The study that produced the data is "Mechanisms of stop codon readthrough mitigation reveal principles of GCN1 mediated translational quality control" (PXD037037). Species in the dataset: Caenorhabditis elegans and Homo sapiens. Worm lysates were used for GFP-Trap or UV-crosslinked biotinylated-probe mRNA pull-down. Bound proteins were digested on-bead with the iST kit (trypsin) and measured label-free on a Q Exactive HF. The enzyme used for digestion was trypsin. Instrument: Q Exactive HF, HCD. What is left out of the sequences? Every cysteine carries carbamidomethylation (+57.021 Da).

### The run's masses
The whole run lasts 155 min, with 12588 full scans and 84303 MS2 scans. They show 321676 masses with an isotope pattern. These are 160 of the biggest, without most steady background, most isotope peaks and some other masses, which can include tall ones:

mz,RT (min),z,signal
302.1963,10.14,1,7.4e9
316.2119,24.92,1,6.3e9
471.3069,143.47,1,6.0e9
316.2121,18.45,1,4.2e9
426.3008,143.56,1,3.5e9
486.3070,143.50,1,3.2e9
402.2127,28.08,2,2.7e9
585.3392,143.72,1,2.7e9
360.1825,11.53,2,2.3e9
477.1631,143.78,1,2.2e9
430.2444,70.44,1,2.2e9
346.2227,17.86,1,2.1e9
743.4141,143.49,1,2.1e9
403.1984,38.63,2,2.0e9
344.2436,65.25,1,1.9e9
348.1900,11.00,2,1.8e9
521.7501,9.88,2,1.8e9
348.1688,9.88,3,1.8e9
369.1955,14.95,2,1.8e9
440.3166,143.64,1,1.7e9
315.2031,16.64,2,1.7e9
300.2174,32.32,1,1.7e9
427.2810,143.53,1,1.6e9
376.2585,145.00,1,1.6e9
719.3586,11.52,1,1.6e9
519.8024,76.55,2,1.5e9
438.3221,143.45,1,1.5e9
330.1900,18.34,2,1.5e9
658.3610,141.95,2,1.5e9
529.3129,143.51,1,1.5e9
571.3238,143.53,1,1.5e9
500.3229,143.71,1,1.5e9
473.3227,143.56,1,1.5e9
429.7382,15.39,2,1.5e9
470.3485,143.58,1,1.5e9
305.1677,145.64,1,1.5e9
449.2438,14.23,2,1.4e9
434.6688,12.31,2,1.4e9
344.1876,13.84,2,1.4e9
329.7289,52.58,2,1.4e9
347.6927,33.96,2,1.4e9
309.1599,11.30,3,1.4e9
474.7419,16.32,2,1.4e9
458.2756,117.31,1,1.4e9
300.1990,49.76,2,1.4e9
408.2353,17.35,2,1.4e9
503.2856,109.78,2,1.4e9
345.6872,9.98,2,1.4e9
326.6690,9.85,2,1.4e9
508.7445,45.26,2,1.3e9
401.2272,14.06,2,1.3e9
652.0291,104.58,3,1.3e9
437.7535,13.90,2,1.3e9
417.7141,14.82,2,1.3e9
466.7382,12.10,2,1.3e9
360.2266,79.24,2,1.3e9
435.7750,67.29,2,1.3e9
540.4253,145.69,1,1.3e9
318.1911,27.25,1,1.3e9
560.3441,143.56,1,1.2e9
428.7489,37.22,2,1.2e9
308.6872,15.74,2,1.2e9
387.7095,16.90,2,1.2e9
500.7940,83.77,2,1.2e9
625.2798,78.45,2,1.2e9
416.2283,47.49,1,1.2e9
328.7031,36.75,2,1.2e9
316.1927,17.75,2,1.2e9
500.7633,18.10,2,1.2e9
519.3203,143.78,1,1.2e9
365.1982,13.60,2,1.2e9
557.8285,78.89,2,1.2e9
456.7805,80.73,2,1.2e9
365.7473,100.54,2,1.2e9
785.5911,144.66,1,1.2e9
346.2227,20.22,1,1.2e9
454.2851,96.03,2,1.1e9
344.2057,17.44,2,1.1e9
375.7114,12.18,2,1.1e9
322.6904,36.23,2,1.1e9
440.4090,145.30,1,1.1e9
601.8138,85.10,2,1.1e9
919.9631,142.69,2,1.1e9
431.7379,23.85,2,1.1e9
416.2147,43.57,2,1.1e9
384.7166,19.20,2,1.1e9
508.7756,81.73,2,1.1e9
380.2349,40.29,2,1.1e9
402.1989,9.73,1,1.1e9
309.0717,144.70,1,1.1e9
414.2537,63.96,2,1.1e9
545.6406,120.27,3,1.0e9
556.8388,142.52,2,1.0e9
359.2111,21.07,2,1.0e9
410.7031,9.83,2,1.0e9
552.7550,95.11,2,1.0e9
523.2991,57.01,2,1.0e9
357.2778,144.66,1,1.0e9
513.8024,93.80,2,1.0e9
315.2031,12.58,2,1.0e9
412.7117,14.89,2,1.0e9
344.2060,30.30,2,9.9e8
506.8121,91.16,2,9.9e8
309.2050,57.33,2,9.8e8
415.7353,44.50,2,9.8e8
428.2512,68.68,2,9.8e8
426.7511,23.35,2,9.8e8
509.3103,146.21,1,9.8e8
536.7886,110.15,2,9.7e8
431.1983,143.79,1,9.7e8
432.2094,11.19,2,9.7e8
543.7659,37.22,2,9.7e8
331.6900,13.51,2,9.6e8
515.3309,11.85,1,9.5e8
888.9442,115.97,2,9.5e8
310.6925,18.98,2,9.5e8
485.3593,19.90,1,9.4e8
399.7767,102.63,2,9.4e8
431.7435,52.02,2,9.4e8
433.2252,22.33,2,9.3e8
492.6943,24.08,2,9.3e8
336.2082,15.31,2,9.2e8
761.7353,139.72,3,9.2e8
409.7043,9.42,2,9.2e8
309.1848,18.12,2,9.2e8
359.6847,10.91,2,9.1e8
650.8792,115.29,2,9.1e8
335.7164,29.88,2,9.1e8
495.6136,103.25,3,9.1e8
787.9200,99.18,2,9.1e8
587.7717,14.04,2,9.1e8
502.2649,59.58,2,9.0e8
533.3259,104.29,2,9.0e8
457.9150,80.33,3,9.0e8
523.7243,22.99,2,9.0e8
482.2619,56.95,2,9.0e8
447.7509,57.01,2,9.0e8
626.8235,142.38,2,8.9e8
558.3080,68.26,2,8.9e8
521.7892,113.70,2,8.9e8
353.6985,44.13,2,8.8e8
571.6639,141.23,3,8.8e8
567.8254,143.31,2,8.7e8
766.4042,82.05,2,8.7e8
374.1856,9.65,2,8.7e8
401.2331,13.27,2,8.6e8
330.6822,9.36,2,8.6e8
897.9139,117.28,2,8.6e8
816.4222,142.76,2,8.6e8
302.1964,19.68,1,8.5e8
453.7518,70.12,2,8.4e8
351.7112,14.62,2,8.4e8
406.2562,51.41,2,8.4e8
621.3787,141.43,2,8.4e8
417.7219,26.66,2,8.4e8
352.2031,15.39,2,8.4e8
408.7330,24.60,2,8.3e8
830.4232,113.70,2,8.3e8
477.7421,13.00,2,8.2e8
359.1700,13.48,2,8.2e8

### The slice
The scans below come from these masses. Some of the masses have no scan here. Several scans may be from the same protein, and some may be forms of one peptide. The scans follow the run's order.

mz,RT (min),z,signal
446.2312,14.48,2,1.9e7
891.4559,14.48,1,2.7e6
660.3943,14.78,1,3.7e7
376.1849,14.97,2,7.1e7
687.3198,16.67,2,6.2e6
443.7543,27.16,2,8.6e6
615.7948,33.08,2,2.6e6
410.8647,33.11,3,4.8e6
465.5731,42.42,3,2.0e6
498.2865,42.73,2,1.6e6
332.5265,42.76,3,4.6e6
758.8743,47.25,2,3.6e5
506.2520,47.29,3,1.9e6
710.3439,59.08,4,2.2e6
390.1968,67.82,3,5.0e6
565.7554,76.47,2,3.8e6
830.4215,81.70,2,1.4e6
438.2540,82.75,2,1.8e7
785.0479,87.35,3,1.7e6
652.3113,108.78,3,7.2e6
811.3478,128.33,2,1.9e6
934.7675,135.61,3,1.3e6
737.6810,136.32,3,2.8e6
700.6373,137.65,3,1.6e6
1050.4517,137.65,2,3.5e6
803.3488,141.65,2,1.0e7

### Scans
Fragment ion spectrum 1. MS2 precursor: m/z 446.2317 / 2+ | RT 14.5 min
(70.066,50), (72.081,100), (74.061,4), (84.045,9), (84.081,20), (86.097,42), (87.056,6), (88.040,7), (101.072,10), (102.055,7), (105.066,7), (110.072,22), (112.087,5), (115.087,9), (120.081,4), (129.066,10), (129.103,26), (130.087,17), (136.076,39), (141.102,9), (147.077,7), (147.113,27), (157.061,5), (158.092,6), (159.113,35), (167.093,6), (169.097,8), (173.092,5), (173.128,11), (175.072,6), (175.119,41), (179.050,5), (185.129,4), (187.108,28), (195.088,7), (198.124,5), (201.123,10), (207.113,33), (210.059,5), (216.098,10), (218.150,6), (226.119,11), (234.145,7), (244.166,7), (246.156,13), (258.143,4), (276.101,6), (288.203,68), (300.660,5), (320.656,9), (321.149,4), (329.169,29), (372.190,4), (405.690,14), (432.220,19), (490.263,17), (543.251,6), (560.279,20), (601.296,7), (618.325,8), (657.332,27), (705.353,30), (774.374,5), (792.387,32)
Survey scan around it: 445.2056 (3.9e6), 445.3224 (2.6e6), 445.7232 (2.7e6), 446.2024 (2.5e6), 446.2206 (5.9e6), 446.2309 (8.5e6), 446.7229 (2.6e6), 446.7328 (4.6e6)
Ion assignments: {"imm V": 72.081, "y2": 288.203, "imm L/I": 86.097, "y1": 175.119, "a2": 159.113, "y7": 792.387, "y6": 705.353, "b2": 187.108, "y4": 490.263, "internal SQ": 216.098, "imm Q": 101.072, "imm Q-NH3": 84.045, "y5": 618.325, "b2-H2O": 169.097, "imm D": 88.040, "y5-NH3": 601.296, "internal SS-CO": 147.077, "y1-NH3": 158.092, "internal SS": 175.072, "y7-H2O": 774.374, "internal SS-H2O": 157.061, "imm R-NH3": 112.087, "y5-H2O++": 300.660}
First choice: VSSQSDLR (confidence 99%)
From: Golgin subfamily A conserved domain-containing protein (golg-2, Q19989)

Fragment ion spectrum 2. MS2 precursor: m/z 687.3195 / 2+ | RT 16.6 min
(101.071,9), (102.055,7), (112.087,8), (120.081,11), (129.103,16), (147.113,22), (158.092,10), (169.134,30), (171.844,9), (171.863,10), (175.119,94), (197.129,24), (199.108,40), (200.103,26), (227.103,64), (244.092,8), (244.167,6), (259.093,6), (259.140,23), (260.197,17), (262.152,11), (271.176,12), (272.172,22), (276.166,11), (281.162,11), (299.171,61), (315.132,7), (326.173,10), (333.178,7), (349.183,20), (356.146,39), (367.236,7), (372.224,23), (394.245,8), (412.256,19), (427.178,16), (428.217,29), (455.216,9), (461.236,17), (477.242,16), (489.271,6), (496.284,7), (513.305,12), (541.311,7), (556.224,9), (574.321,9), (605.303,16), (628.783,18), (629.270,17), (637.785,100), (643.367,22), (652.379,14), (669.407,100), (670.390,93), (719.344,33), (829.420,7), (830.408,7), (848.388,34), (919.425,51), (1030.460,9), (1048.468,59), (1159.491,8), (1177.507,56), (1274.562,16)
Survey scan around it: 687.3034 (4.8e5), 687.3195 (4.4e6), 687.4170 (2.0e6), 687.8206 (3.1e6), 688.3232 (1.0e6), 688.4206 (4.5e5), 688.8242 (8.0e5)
Ion assignments: {"y11++": 637.785, "y1": 175.119, "internal PE": 227.103, "y9": 1048.468, "y10": 1177.507, "y8": 919.425, "internal PE-CO": 199.108, "internal PEE": 356.146, "y7": 848.388, "y6": 719.344, "a2": 169.134, "b2": 197.129, "y3": 349.183, "y11-H2O++": 628.783, "y11-NH3++": 629.270, "y11": 1274.562, "y4": 477.242, "y5": 605.303, "y2": 262.152, "b3": 326.173, "y1-NH3": 158.092, "internal PEEAE": 556.224, "imm Q": 101.071, "y9-H2O": 1030.460, "b4": 455.216, "y10-H2O": 1159.491, "internal EN": 244.092, "imm R-NH3": 112.087, "imm E": 102.055, "internal AEN": 315.132, "internal EE": 259.093}
First choice: VPEEAENQQSSR (confidence 99%)
From: Golgin subfamily A conserved domain-containing protein (golg-2, Q19989)

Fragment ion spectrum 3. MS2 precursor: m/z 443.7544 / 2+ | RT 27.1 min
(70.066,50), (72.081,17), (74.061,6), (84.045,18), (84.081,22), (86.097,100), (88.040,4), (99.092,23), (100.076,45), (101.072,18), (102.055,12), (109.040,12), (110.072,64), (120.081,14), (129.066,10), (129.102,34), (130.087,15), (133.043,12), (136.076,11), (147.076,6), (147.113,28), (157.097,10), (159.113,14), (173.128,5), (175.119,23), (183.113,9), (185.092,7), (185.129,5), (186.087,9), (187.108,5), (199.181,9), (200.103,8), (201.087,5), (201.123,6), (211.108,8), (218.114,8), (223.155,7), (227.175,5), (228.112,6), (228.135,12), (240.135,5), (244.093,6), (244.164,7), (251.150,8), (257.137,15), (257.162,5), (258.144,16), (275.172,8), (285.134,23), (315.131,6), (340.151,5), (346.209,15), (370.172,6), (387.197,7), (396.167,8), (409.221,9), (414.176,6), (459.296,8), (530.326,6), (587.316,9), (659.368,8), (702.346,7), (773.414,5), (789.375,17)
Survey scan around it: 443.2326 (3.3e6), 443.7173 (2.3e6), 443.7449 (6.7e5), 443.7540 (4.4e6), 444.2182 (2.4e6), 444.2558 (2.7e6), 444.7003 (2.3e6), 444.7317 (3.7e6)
Ion assignments: {"imm L/I": 86.097, "y1-H2O": 129.102, "y1": 147.113, "imm K-NH3": 84.081, "imm E-H2O": 84.045, "imm Q": 101.072, "y2-NH3": 258.144, "y3": 346.209, "y1-NH3": 130.087, "imm E": 102.055, "b2": 228.135, "y6": 659.368, "y2": 275.172, "b2-NH3": 211.108, "y4": 459.296, "internal NEA": 315.131, "y5": 530.326, "y2-H2O": 257.162, "y7": 773.414, "b3-NH3": 340.151}
First choice: LNEAIAQK (confidence 99%)
From: Golgin subfamily A conserved domain-containing protein (golg-2, Q19989)

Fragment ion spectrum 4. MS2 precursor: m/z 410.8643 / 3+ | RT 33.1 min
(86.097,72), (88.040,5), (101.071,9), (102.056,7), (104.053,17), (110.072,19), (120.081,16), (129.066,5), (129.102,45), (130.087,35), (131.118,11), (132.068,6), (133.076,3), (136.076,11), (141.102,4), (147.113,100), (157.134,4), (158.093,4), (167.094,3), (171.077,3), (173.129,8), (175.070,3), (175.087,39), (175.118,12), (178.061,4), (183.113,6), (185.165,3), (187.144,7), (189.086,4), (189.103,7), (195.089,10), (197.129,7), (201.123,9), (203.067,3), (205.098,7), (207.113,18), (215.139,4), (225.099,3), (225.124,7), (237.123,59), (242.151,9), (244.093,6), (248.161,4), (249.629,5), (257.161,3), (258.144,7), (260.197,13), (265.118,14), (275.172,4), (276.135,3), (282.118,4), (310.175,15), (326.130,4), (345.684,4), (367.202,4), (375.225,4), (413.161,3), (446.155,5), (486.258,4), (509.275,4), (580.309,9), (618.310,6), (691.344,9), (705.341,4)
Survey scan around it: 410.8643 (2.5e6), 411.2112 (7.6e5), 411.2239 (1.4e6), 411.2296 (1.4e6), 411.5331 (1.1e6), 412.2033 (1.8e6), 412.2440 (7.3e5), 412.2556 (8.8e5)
Ion assignments: {"y1": 147.113, "imm L/I": 86.097, "y1-H2O": 129.102, "y1-NH3": 130.087, "imm H": 110.072, "imm M": 104.053, "y2": 260.197, "imm Q": 101.071, "y5": 618.310, "imm D": 88.040, "internal SDQD": 446.155, "y3": 375.225, "y4-NH3": 486.258, "internal GHS": 282.118, "b3": 326.130, "y6": 705.341, "b4": 413.161}
First choice: MGHSLSDQDIK (confidence 99%)
From: EF-hand domain-containing protein (cal-5, Q18136)

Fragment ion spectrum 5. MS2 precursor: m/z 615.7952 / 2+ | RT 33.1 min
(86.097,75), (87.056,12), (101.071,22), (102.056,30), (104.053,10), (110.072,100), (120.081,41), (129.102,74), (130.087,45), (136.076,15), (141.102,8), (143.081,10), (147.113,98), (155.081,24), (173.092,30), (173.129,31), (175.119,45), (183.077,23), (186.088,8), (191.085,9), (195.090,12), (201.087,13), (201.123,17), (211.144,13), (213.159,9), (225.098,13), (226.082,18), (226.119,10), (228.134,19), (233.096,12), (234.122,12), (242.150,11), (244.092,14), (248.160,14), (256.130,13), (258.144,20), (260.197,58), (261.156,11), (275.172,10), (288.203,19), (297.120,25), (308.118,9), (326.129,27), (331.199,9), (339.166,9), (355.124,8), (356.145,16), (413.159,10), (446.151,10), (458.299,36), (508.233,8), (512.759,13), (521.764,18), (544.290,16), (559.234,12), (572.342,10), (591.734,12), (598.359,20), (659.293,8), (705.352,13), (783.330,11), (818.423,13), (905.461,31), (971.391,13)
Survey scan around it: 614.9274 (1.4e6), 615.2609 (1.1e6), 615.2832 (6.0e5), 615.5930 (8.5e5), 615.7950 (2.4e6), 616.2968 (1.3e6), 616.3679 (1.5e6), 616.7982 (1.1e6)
Same neutral mass as scan 4, at another charge and at about the same time. The peaks in common include that scan's b3, b4, y1, y2 and y6.
Ion assignments: {"imm H": 110.072, "y1": 147.113, "imm L/I": 86.097, "y1-H2O": 129.102, "y2": 260.197, "y1-NH3": 130.087, "y8": 905.461, "b3": 326.129, "imm Q": 101.071, "y9++": 521.764, "y6": 705.352, "y9-H2O++": 512.759, "y7": 818.423, "b9": 971.391, "imm M": 104.053, "internal SDQD": 446.151, "b4": 413.159, "b3-H2O": 308.118, "b5-H2O": 508.233}
First choice: MGHSLSDQDIK (confidence 99%)
From: EF-hand domain-containing protein (cal-5, Q18136)

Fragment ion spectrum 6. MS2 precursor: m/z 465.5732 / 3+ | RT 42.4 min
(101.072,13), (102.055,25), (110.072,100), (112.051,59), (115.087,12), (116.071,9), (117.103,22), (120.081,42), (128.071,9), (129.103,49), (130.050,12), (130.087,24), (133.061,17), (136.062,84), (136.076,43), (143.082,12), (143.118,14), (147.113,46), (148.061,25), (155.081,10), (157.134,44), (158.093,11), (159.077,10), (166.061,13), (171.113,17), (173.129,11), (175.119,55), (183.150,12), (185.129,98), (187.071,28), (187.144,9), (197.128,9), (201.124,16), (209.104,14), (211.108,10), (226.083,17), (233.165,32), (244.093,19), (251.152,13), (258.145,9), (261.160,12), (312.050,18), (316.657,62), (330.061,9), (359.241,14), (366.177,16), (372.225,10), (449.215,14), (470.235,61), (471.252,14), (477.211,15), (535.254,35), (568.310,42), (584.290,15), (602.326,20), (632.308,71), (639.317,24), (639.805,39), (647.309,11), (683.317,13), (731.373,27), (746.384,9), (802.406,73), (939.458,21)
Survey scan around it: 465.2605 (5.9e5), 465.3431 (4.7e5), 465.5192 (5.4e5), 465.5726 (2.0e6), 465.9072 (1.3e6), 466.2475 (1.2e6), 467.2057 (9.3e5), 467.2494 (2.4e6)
Ion assignments: {"imm H": 110.072, "y7": 802.406, "y8++": 470.235, "y1": 175.119, "y11-NH3++": 639.805, "y6": 731.373, "imm E": 102.055, "y11-H2O++": 639.317, "y8": 939.458, "y5": 602.326, "internal DLH": 366.177, "y10++": 584.290, "y3": 359.241, "y4-NH3": 471.252, "imm Q": 101.072, "b6-NH3": 647.309, "y1-NH3": 158.093, "b2-NH3": 211.108}
First choice: VQDLHAENEALR (confidence 99%)
From: Golgin subfamily A conserved domain-containing protein (golg-2, Q19989)

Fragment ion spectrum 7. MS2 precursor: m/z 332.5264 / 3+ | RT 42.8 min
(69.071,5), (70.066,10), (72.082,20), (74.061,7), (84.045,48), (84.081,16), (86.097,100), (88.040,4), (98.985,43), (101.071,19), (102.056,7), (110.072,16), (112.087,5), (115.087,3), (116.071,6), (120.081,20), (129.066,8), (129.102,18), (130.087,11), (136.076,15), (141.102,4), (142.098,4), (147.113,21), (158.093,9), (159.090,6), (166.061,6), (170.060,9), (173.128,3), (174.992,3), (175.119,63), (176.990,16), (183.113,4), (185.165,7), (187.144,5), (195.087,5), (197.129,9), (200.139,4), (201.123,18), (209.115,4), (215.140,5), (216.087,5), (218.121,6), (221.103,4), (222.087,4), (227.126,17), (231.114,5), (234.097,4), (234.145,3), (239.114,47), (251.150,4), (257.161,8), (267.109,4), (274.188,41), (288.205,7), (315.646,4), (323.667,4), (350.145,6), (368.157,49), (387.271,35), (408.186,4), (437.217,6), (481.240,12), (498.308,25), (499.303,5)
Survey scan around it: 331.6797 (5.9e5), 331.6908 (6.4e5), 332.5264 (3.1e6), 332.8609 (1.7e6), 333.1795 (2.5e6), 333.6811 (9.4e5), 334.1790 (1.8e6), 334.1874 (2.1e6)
Ion assignments: {"imm L/I": 86.097, "y1": 175.119, "b3": 368.157, "imm E-H2O": 84.045, "b2": 239.114, "y2": 274.188, "y3": 387.271, "y4-NH3": 498.308, "imm V": 72.082, "imm Q": 101.071, "imm H": 110.072, "b4": 481.240, "y1-NH3": 158.093, "y2-NH3": 257.161, "imm E": 102.056, "a1": 74.061, "b3-H2O": 350.145, "imm R-NH3": 112.087, "internal HE": 267.109, "b2-H2O": 221.103}
First choice: THELQLVR (confidence 99%)
From: Golgin subfamily A conserved domain-containing protein (golg-2, Q19989)

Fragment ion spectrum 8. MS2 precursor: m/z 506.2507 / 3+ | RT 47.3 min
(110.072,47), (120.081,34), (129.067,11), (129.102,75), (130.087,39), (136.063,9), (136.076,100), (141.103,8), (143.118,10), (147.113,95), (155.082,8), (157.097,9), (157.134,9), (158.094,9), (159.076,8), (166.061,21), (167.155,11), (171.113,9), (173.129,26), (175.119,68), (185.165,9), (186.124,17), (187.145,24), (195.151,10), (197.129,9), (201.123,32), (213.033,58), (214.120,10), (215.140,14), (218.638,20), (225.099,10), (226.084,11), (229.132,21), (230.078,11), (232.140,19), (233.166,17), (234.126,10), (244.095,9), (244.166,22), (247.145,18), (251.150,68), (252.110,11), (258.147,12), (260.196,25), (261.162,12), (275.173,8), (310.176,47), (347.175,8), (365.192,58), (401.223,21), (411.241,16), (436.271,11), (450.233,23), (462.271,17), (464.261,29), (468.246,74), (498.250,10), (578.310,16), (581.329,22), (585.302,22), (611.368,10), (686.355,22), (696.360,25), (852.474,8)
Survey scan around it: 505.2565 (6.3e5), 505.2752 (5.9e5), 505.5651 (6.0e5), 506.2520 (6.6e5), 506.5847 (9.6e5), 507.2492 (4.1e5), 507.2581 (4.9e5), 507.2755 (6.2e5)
Ion assignments: {"imm Y": 136.076, "y1": 147.113, "y1-H2O": 129.102, "y4": 468.246, "b2": 251.150, "b3": 365.192, "imm H": 110.072, "y2": 310.176, "y1-NH3": 130.087, "b4": 464.261, "y6": 696.360, "y4-H2O": 450.233, "y5": 581.329, "internal NV-CO": 186.124, "b5": 578.310, "internal NE-H2O": 226.084, "internal HN": 252.110, "internal ND": 230.078, "internal NV": 214.120, "internal LG-CO": 143.118, "internal NE": 244.095, "internal LG": 171.113, "internal GT": 159.076}
First choice: IHNVNENDLGTYK (confidence 99%)
From: Neuronal immunoglobulin domain-containing protein rig-3 (rig-3, Q18806)

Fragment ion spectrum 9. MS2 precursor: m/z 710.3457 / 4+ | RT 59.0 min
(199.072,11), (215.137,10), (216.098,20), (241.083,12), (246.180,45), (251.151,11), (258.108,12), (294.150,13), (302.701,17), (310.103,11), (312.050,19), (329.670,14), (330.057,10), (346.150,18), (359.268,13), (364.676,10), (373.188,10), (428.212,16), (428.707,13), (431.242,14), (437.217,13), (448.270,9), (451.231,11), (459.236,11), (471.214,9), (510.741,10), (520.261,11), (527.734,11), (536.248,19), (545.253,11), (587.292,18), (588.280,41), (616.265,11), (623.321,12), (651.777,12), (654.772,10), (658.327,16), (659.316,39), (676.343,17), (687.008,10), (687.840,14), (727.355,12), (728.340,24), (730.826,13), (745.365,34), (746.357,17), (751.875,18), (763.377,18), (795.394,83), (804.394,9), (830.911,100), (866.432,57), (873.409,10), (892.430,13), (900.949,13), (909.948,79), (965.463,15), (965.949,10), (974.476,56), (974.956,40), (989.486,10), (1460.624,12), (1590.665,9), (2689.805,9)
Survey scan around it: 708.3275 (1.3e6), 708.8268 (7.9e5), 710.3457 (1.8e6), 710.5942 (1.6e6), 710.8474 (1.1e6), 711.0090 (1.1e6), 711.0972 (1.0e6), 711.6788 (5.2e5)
Ion assignments: {"y14++": 830.911, "y13++": 795.394, "y16++": 909.948, "y15++": 866.432, "y17++": 974.476, "y2": 246.180, "b5-NH3": 588.280, "b6-NH3": 659.316, "y20+++": 745.365, "internal SQ": 216.098, "b7": 763.377, "b5-H2O": 587.292, "y12++": 751.875, "b3-NH3": 346.150, "b7-NH3": 746.357, "b6": 676.343, "b6-H2O": 658.327, "y17-H2O++": 965.463, "y11++": 687.840, "b6-H2O++": 329.670, "y3": 359.268, "b5-H2O++": 294.150, "b8-H2O++": 437.217, "y16-H2O++": 900.949, "internal QE": 258.108, "y10++": 623.321, "b4-NH3": 459.236, "internal HLEA": 451.231, "internal HL": 251.151, "b10-H2O++": 545.253, "b9++": 510.741, "b8-H2O": 873.409, "b7-H2O++": 373.188, "y17-NH3++": 965.949}
First choice: QPHLEASQESAASQEQREESQEIVK (confidence 99%)
From: Golgin subfamily A conserved domain-containing protein (golg-2, Q19989)

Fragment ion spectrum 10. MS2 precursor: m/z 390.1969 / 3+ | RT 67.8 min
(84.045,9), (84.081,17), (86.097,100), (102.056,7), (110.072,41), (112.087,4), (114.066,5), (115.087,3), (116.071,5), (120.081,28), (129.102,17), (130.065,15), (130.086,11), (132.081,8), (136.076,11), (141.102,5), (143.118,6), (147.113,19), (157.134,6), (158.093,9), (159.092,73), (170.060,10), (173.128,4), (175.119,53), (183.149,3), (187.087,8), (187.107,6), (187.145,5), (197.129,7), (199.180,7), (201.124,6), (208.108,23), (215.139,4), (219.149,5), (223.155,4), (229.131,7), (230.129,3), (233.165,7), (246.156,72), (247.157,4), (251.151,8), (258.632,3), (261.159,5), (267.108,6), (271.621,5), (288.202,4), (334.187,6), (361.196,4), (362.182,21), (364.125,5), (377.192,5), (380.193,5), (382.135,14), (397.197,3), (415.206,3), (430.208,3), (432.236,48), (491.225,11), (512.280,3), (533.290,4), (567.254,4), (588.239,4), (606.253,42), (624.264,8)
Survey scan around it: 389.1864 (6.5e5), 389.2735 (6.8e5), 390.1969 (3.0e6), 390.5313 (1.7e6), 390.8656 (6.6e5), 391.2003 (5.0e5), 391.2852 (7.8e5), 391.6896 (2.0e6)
Ion assignments: {"imm L/I": 86.097, "imm W": 159.092, "y2": 246.156, "y1": 175.119, "y3": 432.236, "b5-H2O": 606.253, "imm H": 110.072, "y3-NH3++": 208.108, "b3-H2O": 362.182, "internal HED": 382.135, "b4-H2O": 491.225, "imm E-H2O": 84.045, "y1-NH3": 158.093, "internal LH": 251.151, "b5": 624.264, "y2-NH3": 229.131, "a1": 102.056, "internal HE": 267.108, "b3": 380.193, "internal HED-H2O": 364.125, "a2": 215.139, "imm R-NH3": 112.087, "internal LH-CO": 223.155, "y3-NH3": 415.206}
First choice: ELHEDLWAR (confidence 99%)
From: Golgin subfamily A conserved domain-containing protein (golg-2, Q19989)

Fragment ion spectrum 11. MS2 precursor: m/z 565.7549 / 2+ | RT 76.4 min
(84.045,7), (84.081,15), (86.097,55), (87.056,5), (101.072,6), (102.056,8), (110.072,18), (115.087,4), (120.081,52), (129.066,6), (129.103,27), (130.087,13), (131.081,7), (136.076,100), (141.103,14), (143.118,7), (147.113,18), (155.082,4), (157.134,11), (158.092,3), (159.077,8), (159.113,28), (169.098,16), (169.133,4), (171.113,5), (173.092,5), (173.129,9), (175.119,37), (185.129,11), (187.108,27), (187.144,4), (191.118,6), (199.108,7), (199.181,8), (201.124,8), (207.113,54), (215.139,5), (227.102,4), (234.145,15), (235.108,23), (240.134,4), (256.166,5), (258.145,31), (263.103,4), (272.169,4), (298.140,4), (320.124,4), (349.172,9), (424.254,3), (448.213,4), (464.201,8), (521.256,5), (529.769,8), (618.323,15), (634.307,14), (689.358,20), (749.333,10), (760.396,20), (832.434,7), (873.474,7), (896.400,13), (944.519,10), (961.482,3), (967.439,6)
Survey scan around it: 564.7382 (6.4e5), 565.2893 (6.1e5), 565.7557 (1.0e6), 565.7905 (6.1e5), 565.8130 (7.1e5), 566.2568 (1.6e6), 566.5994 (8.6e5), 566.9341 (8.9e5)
Ion assignments: {"imm Y": 136.076, "imm L/I": 86.097, "a2": 207.113, "imm F": 120.081, "y1-H2O": 129.103, "b2": 235.108, "y1": 147.113, "y2": 234.145, "imm K-NH3": 84.081, "y6": 634.307, "y8": 896.400, "y1-NH3": 130.087, "y7": 749.333, "y3": 349.172, "y4": 464.201, "internal GL-CO": 143.118, "y9": 967.439, "internal GL": 171.113, "internal FDG": 320.124, "internal FD": 263.103}
First choice: YAFDGLDDSK (confidence 99%)
From: CUB domain-containing protein (CELE_R10H10.3, Q21916)

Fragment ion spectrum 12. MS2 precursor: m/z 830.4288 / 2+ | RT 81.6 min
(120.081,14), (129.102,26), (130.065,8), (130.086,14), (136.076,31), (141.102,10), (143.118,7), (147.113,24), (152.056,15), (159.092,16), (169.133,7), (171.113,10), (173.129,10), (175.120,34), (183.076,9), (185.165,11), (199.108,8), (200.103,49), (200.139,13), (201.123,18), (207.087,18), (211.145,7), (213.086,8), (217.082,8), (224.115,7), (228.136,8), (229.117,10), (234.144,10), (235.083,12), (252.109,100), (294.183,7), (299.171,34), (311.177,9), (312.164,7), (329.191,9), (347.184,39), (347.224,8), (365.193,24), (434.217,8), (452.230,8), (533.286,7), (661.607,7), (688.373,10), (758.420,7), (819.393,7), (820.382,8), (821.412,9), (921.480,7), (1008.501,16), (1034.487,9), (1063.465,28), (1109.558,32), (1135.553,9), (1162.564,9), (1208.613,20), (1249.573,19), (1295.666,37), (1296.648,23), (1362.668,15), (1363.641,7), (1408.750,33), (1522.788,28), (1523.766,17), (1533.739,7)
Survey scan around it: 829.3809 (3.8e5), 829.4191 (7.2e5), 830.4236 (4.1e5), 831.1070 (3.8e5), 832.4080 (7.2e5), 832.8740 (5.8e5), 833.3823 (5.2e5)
Ion assignments: {"b2": 252.109, "b3-H2O": 347.184, "y13": 1295.666, "y1": 175.120, "y14": 1408.750, "y11": 1109.558, "imm Y": 136.076, "y15": 1522.788, "b3": 365.193, "y12": 1208.613, "internal IS": 201.123, "y10": 1008.501, "internal NI-CO": 200.139, "b2-NH3": 235.083, "internal LG": 171.113, "internal IS-CO": 173.129, "precursor-H2O++": 821.412, "y3": 329.191, "b4": 452.230, "b4-H2O": 434.217, "internal NI": 228.136, "y9": 921.480, "y8": 758.420, "y3-NH3": 312.164, "a2": 224.115, "internal LG-CO": 143.118, "b5-H2O": 533.286}
First choice: HNISVTSYATLGSPGR (confidence 99%)
From: NADP-dependent oxidoreductase domain-containing protein (C07D8.6, P91020)

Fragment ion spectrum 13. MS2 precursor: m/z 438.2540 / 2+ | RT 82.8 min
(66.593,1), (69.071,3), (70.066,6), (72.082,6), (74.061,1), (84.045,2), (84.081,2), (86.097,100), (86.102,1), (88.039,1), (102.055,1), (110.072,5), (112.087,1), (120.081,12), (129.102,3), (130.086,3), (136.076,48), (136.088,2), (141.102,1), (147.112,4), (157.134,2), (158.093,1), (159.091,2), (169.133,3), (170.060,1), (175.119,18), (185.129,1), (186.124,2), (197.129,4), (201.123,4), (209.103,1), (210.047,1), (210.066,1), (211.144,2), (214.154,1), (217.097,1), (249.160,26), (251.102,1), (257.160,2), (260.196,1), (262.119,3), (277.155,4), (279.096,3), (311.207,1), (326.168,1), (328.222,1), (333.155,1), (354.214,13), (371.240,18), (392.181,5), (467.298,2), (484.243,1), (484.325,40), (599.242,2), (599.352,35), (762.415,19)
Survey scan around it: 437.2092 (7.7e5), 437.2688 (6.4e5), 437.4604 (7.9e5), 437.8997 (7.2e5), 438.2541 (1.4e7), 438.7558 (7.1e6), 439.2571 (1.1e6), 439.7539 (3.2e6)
Ion assignments: {"imm L/I": 86.097, "imm Y": 136.076, "y4": 484.325, "y5": 599.352, "a2": 249.160, "y6": 762.415, "y1": 175.119, "y3": 371.240, "y3-NH3": 354.214, "imm P": 70.066, "imm V": 72.082, "b3": 392.181, "b2": 277.155, "internal PV": 197.129, "internal PV-CO": 169.133, "internal YD": 279.096, "y4-NH3": 467.298, "y2-NH3": 257.160, "internal LP": 211.144, "internal YD-CO": 251.102, "y1-NH3": 158.093, "imm R-NH3": 112.087, "imm D": 88.039}
First choice: IYDLPVR (confidence 99%)
From: Large ribosomal subunit protein uL23m (mrpl-23, Q9GYS9)

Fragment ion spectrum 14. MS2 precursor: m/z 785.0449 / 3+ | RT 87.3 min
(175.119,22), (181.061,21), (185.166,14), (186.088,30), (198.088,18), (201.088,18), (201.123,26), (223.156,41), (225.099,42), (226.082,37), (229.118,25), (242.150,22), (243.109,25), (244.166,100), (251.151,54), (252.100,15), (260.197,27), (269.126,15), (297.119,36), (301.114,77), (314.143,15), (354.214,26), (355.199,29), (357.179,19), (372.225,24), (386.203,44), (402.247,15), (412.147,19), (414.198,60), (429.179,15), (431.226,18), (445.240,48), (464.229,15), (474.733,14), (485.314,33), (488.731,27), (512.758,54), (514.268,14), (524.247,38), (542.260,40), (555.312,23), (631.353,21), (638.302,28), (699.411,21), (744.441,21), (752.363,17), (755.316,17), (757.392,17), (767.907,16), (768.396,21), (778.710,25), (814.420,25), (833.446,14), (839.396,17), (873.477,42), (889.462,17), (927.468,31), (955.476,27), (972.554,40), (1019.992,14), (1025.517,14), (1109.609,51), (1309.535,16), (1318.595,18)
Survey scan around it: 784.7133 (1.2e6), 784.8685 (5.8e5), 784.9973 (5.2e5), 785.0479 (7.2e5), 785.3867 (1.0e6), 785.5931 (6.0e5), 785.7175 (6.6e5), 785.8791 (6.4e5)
Ion assignments: {"y10": 1109.609, "b2-H2O": 225.099, "y8": 873.477, "y9": 972.554, "b2-NH3": 226.082, "b3-NH3": 297.119, "y17++": 955.476, "precursor-H2O+++": 778.710, "b2": 243.109, "y10++": 555.312, "y1": 175.119, "y6": 631.353, "y7": 744.441, "y16-NH3++": 889.462, "y14-NH3++": 767.907, "y4": 402.247, "b3": 314.143, "y15++": 833.446, "y18++": 1019.992}
First choice: QNAEDENQNSIHVELTQAVGR with an M+1 precursor (confidence 99%)
From: Golgin subfamily A conserved domain-containing protein (golg-2, Q19989)

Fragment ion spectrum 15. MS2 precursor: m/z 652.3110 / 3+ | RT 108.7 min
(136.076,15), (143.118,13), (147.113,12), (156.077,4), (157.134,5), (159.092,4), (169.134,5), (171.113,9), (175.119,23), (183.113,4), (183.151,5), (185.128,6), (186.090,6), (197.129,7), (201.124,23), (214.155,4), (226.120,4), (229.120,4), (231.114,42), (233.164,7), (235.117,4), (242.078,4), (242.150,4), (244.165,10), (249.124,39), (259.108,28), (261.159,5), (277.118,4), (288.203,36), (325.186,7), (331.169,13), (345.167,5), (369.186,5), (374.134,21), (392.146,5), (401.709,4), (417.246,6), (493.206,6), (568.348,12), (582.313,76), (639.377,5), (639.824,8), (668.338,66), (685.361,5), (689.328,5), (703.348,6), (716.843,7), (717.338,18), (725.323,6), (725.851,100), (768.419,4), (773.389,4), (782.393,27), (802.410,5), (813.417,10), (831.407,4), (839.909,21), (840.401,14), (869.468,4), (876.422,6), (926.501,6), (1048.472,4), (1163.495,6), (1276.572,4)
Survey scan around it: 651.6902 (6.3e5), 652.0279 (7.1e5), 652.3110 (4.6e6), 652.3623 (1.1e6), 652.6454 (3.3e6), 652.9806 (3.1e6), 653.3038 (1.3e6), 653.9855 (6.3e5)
Ion assignments: {"y12++": 725.851, "y9++": 582.313, "y11++": 668.338, "a2": 249.124, "y2": 288.203, "b2-H2O": 259.108, "y13++": 782.393, "y1": 175.119, "internal DL-CO": 201.124, "b3-H2O": 374.134, "y14++": 839.909, "y12-NH3++": 717.338, "imm Y": 136.076, "y6-NH3": 813.417, "y10++": 639.824, "y12-H2O++": 716.843, "y3": 417.246, "y7-NH3": 926.501, "b3": 392.146, "y5-NH3": 685.361, "internal IQ": 242.150, "internal DL": 229.120, "y13-H2O++": 773.389, "b2": 277.118, "internal IQ-CO": 214.155}
First choice: EFDLN(+0.98)GDGYIQREELR (confidence 99%)
From: EF-hand domain-containing protein (cal-5, Q18136)

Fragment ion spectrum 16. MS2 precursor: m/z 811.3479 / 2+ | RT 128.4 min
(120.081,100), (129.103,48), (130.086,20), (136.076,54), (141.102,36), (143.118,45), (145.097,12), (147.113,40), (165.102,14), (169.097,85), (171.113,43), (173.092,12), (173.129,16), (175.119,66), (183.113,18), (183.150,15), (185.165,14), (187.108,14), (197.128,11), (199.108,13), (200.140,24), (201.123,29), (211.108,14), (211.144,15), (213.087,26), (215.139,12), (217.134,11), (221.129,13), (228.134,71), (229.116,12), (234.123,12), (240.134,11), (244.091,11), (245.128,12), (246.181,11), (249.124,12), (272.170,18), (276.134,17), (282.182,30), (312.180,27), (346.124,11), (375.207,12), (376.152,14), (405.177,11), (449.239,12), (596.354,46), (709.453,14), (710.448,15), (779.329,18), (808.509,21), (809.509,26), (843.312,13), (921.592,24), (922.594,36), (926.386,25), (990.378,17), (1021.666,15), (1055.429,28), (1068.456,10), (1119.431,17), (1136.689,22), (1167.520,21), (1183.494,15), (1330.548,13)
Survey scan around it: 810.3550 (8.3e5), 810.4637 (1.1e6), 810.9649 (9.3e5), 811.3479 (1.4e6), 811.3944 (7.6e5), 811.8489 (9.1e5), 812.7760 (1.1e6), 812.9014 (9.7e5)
Ion assignments: {"imm F": 120.081, "b2": 228.134, "y1": 175.119, "y8-CH4SO": 1055.429, "y7-CH4SO": 926.386, "a2": 200.140, "y7": 990.378, "y8": 1119.431, "y9-CH4SO": 1183.494, "b2-NH3": 211.108, "y6": 843.312, "b3": 375.207, "internal FQE": 405.177, "b8": 1068.456}
First choice: INFQEFCEM(+15.99)MTR (confidence 55%) / INFQEFCEMM(+15.99)TR (confidence 40%)
From: EF-hand domain-containing protein (cal-5, Q18136)

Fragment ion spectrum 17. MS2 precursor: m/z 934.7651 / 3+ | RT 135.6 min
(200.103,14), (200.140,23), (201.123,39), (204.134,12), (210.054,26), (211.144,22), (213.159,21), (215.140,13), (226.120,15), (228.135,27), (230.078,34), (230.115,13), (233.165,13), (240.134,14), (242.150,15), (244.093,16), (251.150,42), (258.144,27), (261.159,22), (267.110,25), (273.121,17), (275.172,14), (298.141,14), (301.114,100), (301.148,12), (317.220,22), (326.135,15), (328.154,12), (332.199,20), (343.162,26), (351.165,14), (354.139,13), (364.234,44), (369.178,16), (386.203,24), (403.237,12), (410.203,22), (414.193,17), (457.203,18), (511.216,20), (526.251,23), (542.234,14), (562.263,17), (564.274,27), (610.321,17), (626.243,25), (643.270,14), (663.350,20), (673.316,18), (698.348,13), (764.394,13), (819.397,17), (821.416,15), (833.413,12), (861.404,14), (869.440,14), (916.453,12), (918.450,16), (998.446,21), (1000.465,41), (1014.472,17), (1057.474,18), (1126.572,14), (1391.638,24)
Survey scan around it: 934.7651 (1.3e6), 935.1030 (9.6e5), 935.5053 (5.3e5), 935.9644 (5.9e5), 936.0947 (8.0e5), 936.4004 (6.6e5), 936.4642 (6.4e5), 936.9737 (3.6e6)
Ion assignments: nothing assigned
First choice: none found

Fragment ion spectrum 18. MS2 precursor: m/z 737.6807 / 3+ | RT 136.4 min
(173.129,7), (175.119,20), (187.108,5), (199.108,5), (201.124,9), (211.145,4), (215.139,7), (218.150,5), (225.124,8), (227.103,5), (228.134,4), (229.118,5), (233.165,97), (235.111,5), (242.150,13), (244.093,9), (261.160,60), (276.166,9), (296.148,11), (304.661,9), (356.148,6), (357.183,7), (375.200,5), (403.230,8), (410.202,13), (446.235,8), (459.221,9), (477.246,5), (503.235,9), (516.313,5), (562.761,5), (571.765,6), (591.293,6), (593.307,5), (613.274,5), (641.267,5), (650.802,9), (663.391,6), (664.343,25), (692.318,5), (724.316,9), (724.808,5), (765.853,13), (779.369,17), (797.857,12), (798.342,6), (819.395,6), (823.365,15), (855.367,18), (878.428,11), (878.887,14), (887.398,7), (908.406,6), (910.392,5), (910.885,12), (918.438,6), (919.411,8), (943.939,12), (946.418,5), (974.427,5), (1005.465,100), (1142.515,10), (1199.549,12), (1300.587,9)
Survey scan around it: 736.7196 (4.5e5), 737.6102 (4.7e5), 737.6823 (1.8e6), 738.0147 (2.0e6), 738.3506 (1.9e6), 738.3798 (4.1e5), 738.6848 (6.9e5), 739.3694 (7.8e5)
Ion assignments: {"y9": 1005.465, "a2": 233.165, "b2": 261.160, "y6": 664.343, "y1": 175.119, "y15++": 855.367, "y7": 779.369, "y15-CH4SO++": 823.365, "internal LQ": 242.150, "y14-CH4SO++": 765.853, "y16-NH3++": 910.885, "y14++": 797.857, "y11": 1199.549, "y10": 1142.515, "y12": 1300.587, "internal QD": 244.093, "y9++": 503.235, "y12++": 650.802, "y13++": 724.316, "y16++": 919.411, "y4": 446.235, "y3-H2O": 357.183, "y16-CH4SO++": 887.398, "y10++": 571.765, "y8": 908.406, "y5": 593.307, "internal PE-CO": 199.108, "y3": 375.200, "internal PE": 227.103, "b16-NH3++": 910.392, "y10-H2O++": 562.761, "y13-CH4SO++": 692.318}
First choice: LFLQDFM(+15.99)TGHPEDAFAAER (confidence 99%)
From: NADP-dependent oxidoreductase domain-containing protein (C07D8.6, P91020)

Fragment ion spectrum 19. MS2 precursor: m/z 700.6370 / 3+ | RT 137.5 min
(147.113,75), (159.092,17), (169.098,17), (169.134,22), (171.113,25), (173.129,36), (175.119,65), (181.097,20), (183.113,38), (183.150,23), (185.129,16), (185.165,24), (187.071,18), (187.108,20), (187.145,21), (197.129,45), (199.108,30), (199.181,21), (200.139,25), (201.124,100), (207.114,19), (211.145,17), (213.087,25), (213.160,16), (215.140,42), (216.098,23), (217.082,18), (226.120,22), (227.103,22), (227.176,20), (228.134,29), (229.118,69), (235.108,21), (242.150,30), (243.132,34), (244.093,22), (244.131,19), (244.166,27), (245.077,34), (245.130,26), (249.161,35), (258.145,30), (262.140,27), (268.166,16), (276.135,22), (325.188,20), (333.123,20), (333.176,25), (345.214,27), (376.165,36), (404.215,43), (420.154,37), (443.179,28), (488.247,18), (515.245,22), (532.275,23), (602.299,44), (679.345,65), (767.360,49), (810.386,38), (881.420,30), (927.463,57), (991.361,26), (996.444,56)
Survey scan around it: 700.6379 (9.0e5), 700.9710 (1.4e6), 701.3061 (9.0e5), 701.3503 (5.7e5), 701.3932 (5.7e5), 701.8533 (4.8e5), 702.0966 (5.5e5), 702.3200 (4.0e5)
Ion assignments: {"y1": 147.113, "y6": 679.345, "y9": 996.444, "y4": 404.215, "y7": 810.386, "b4": 420.154, "y8": 881.420, "internal PTED": 443.179, "y2": 262.140, "b9": 991.361, "y3": 333.176, "y5": 532.275, "y5-NH3": 515.245, "b3": 333.123, "y2-H2O": 244.131}
First choice: M(+15.99)GQSPTEDELDAMFQAADK (confidence 99%)
From: EF-hand domain-containing protein (cal-5, Q18136)

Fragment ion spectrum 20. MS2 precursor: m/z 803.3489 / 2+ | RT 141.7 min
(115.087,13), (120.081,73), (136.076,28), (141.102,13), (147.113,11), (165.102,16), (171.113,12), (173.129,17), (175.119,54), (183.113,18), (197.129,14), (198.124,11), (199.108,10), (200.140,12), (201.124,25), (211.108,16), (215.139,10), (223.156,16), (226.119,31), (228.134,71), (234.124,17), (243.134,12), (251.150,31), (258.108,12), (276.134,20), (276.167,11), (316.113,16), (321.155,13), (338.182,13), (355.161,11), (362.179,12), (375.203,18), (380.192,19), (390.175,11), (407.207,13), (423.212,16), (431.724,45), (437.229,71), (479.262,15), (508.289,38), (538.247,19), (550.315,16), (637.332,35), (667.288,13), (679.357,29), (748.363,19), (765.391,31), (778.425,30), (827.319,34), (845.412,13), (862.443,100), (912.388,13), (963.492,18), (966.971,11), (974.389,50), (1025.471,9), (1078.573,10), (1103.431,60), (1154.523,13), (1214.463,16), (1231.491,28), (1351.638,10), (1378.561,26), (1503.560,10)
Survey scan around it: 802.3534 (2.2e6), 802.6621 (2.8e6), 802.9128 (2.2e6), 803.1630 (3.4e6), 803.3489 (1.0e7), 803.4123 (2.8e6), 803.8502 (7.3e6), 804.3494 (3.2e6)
Ion assignments: {"imm F": 120.081, "b2": 228.134, "y8": 1103.431, "y1": 175.119, "y7": 974.389, "y6": 827.319, "y9": 1231.491, "y10": 1378.561, "y4": 538.247, "b3": 375.203, "y9-NH3": 1214.463, "b2-NH3": 211.108, "y3": 407.207, "y5": 667.288, "a2": 200.140, "y2": 276.167, "internal NFQ": 390.175}
First choice: INFQEFCEMMTR (confidence 99%)
From: EF-hand domain-containing protein (cal-5, Q18136)

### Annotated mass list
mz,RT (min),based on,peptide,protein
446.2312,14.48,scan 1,VSSQSDLR,golg-2
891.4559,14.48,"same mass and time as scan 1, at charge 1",VSSQSDLR,golg-2
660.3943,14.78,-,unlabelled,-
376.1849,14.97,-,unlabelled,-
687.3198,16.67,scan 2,VPEEAENQQSSR,golg-2
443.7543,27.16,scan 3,LNEAIAQK,golg-2
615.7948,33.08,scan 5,MGHSLSDQDIK,cal-5
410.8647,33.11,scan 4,MGHSLSDQDIK,cal-5
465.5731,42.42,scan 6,VQDLHAENEALR,golg-2
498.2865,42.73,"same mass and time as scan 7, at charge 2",THELQLVR,golg-2
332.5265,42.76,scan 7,THELQLVR,golg-2
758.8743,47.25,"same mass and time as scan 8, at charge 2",IHNVNENDLGTYK,rig-3
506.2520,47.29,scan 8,IHNVNENDLGTYK,rig-3
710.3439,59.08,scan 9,QPHLEASQESAASQEQREESQEIVK,golg-2
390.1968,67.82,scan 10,ELHEDLWAR,golg-2
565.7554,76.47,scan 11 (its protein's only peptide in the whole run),YAFDGLDDSK,CUB domain-containing protein (Q21916) (rests on one peptide)
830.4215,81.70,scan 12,HNISVTSYATLGSPGR,C07D8.6
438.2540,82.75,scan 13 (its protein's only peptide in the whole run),IYDLPVR,mrpl-23 (rests on one peptide)
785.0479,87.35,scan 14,QNAEDENQNSIHVELTQAVGR with an M+1 precursor,golg-2
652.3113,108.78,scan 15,EFDLN(+0.98)GDGYIQREELR,cal-5
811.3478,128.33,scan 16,INFQEFCEM(+15.99)MTR (site uncertain),cal-5
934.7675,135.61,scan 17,unlabelled,-
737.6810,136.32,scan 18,LFLQDFM(+15.99)TGHPEDAFAAER,C07D8.6
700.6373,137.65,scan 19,M(+15.99)GQSPTEDELDAMFQAADK,cal-5
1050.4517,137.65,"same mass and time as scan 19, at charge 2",M(+15.99)GQSPTEDELDAMFQAADK,cal-5
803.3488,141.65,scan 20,INFQEFCEMMTR,cal-5

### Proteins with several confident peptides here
- Scans 1, 2, 3, 6, 7, 9, 10 and 14: 8 peptides of Golgin subfamily A conserved domain-containing protein (golg-2, Q19989). These scans cover residues 150-157, 196-203, 536-560, 587-594, 613-645 and 685-705 of its 928 residues.
- Scans 4, 5, 15, 16, 19 and 20: 4 peptides of EF-hand domain-containing protein (cal-5, Q18136). These scans cover residues 29-44, 50-68, 119-129 and 143-154 of its 156 residues.
- Scans 12 and 18: 2 peptides of NADP-dependent oxidoreductase domain-containing protein (C07D8.6, P91020). These scans cover residues 194-209 and 298-316 of its 317 residues.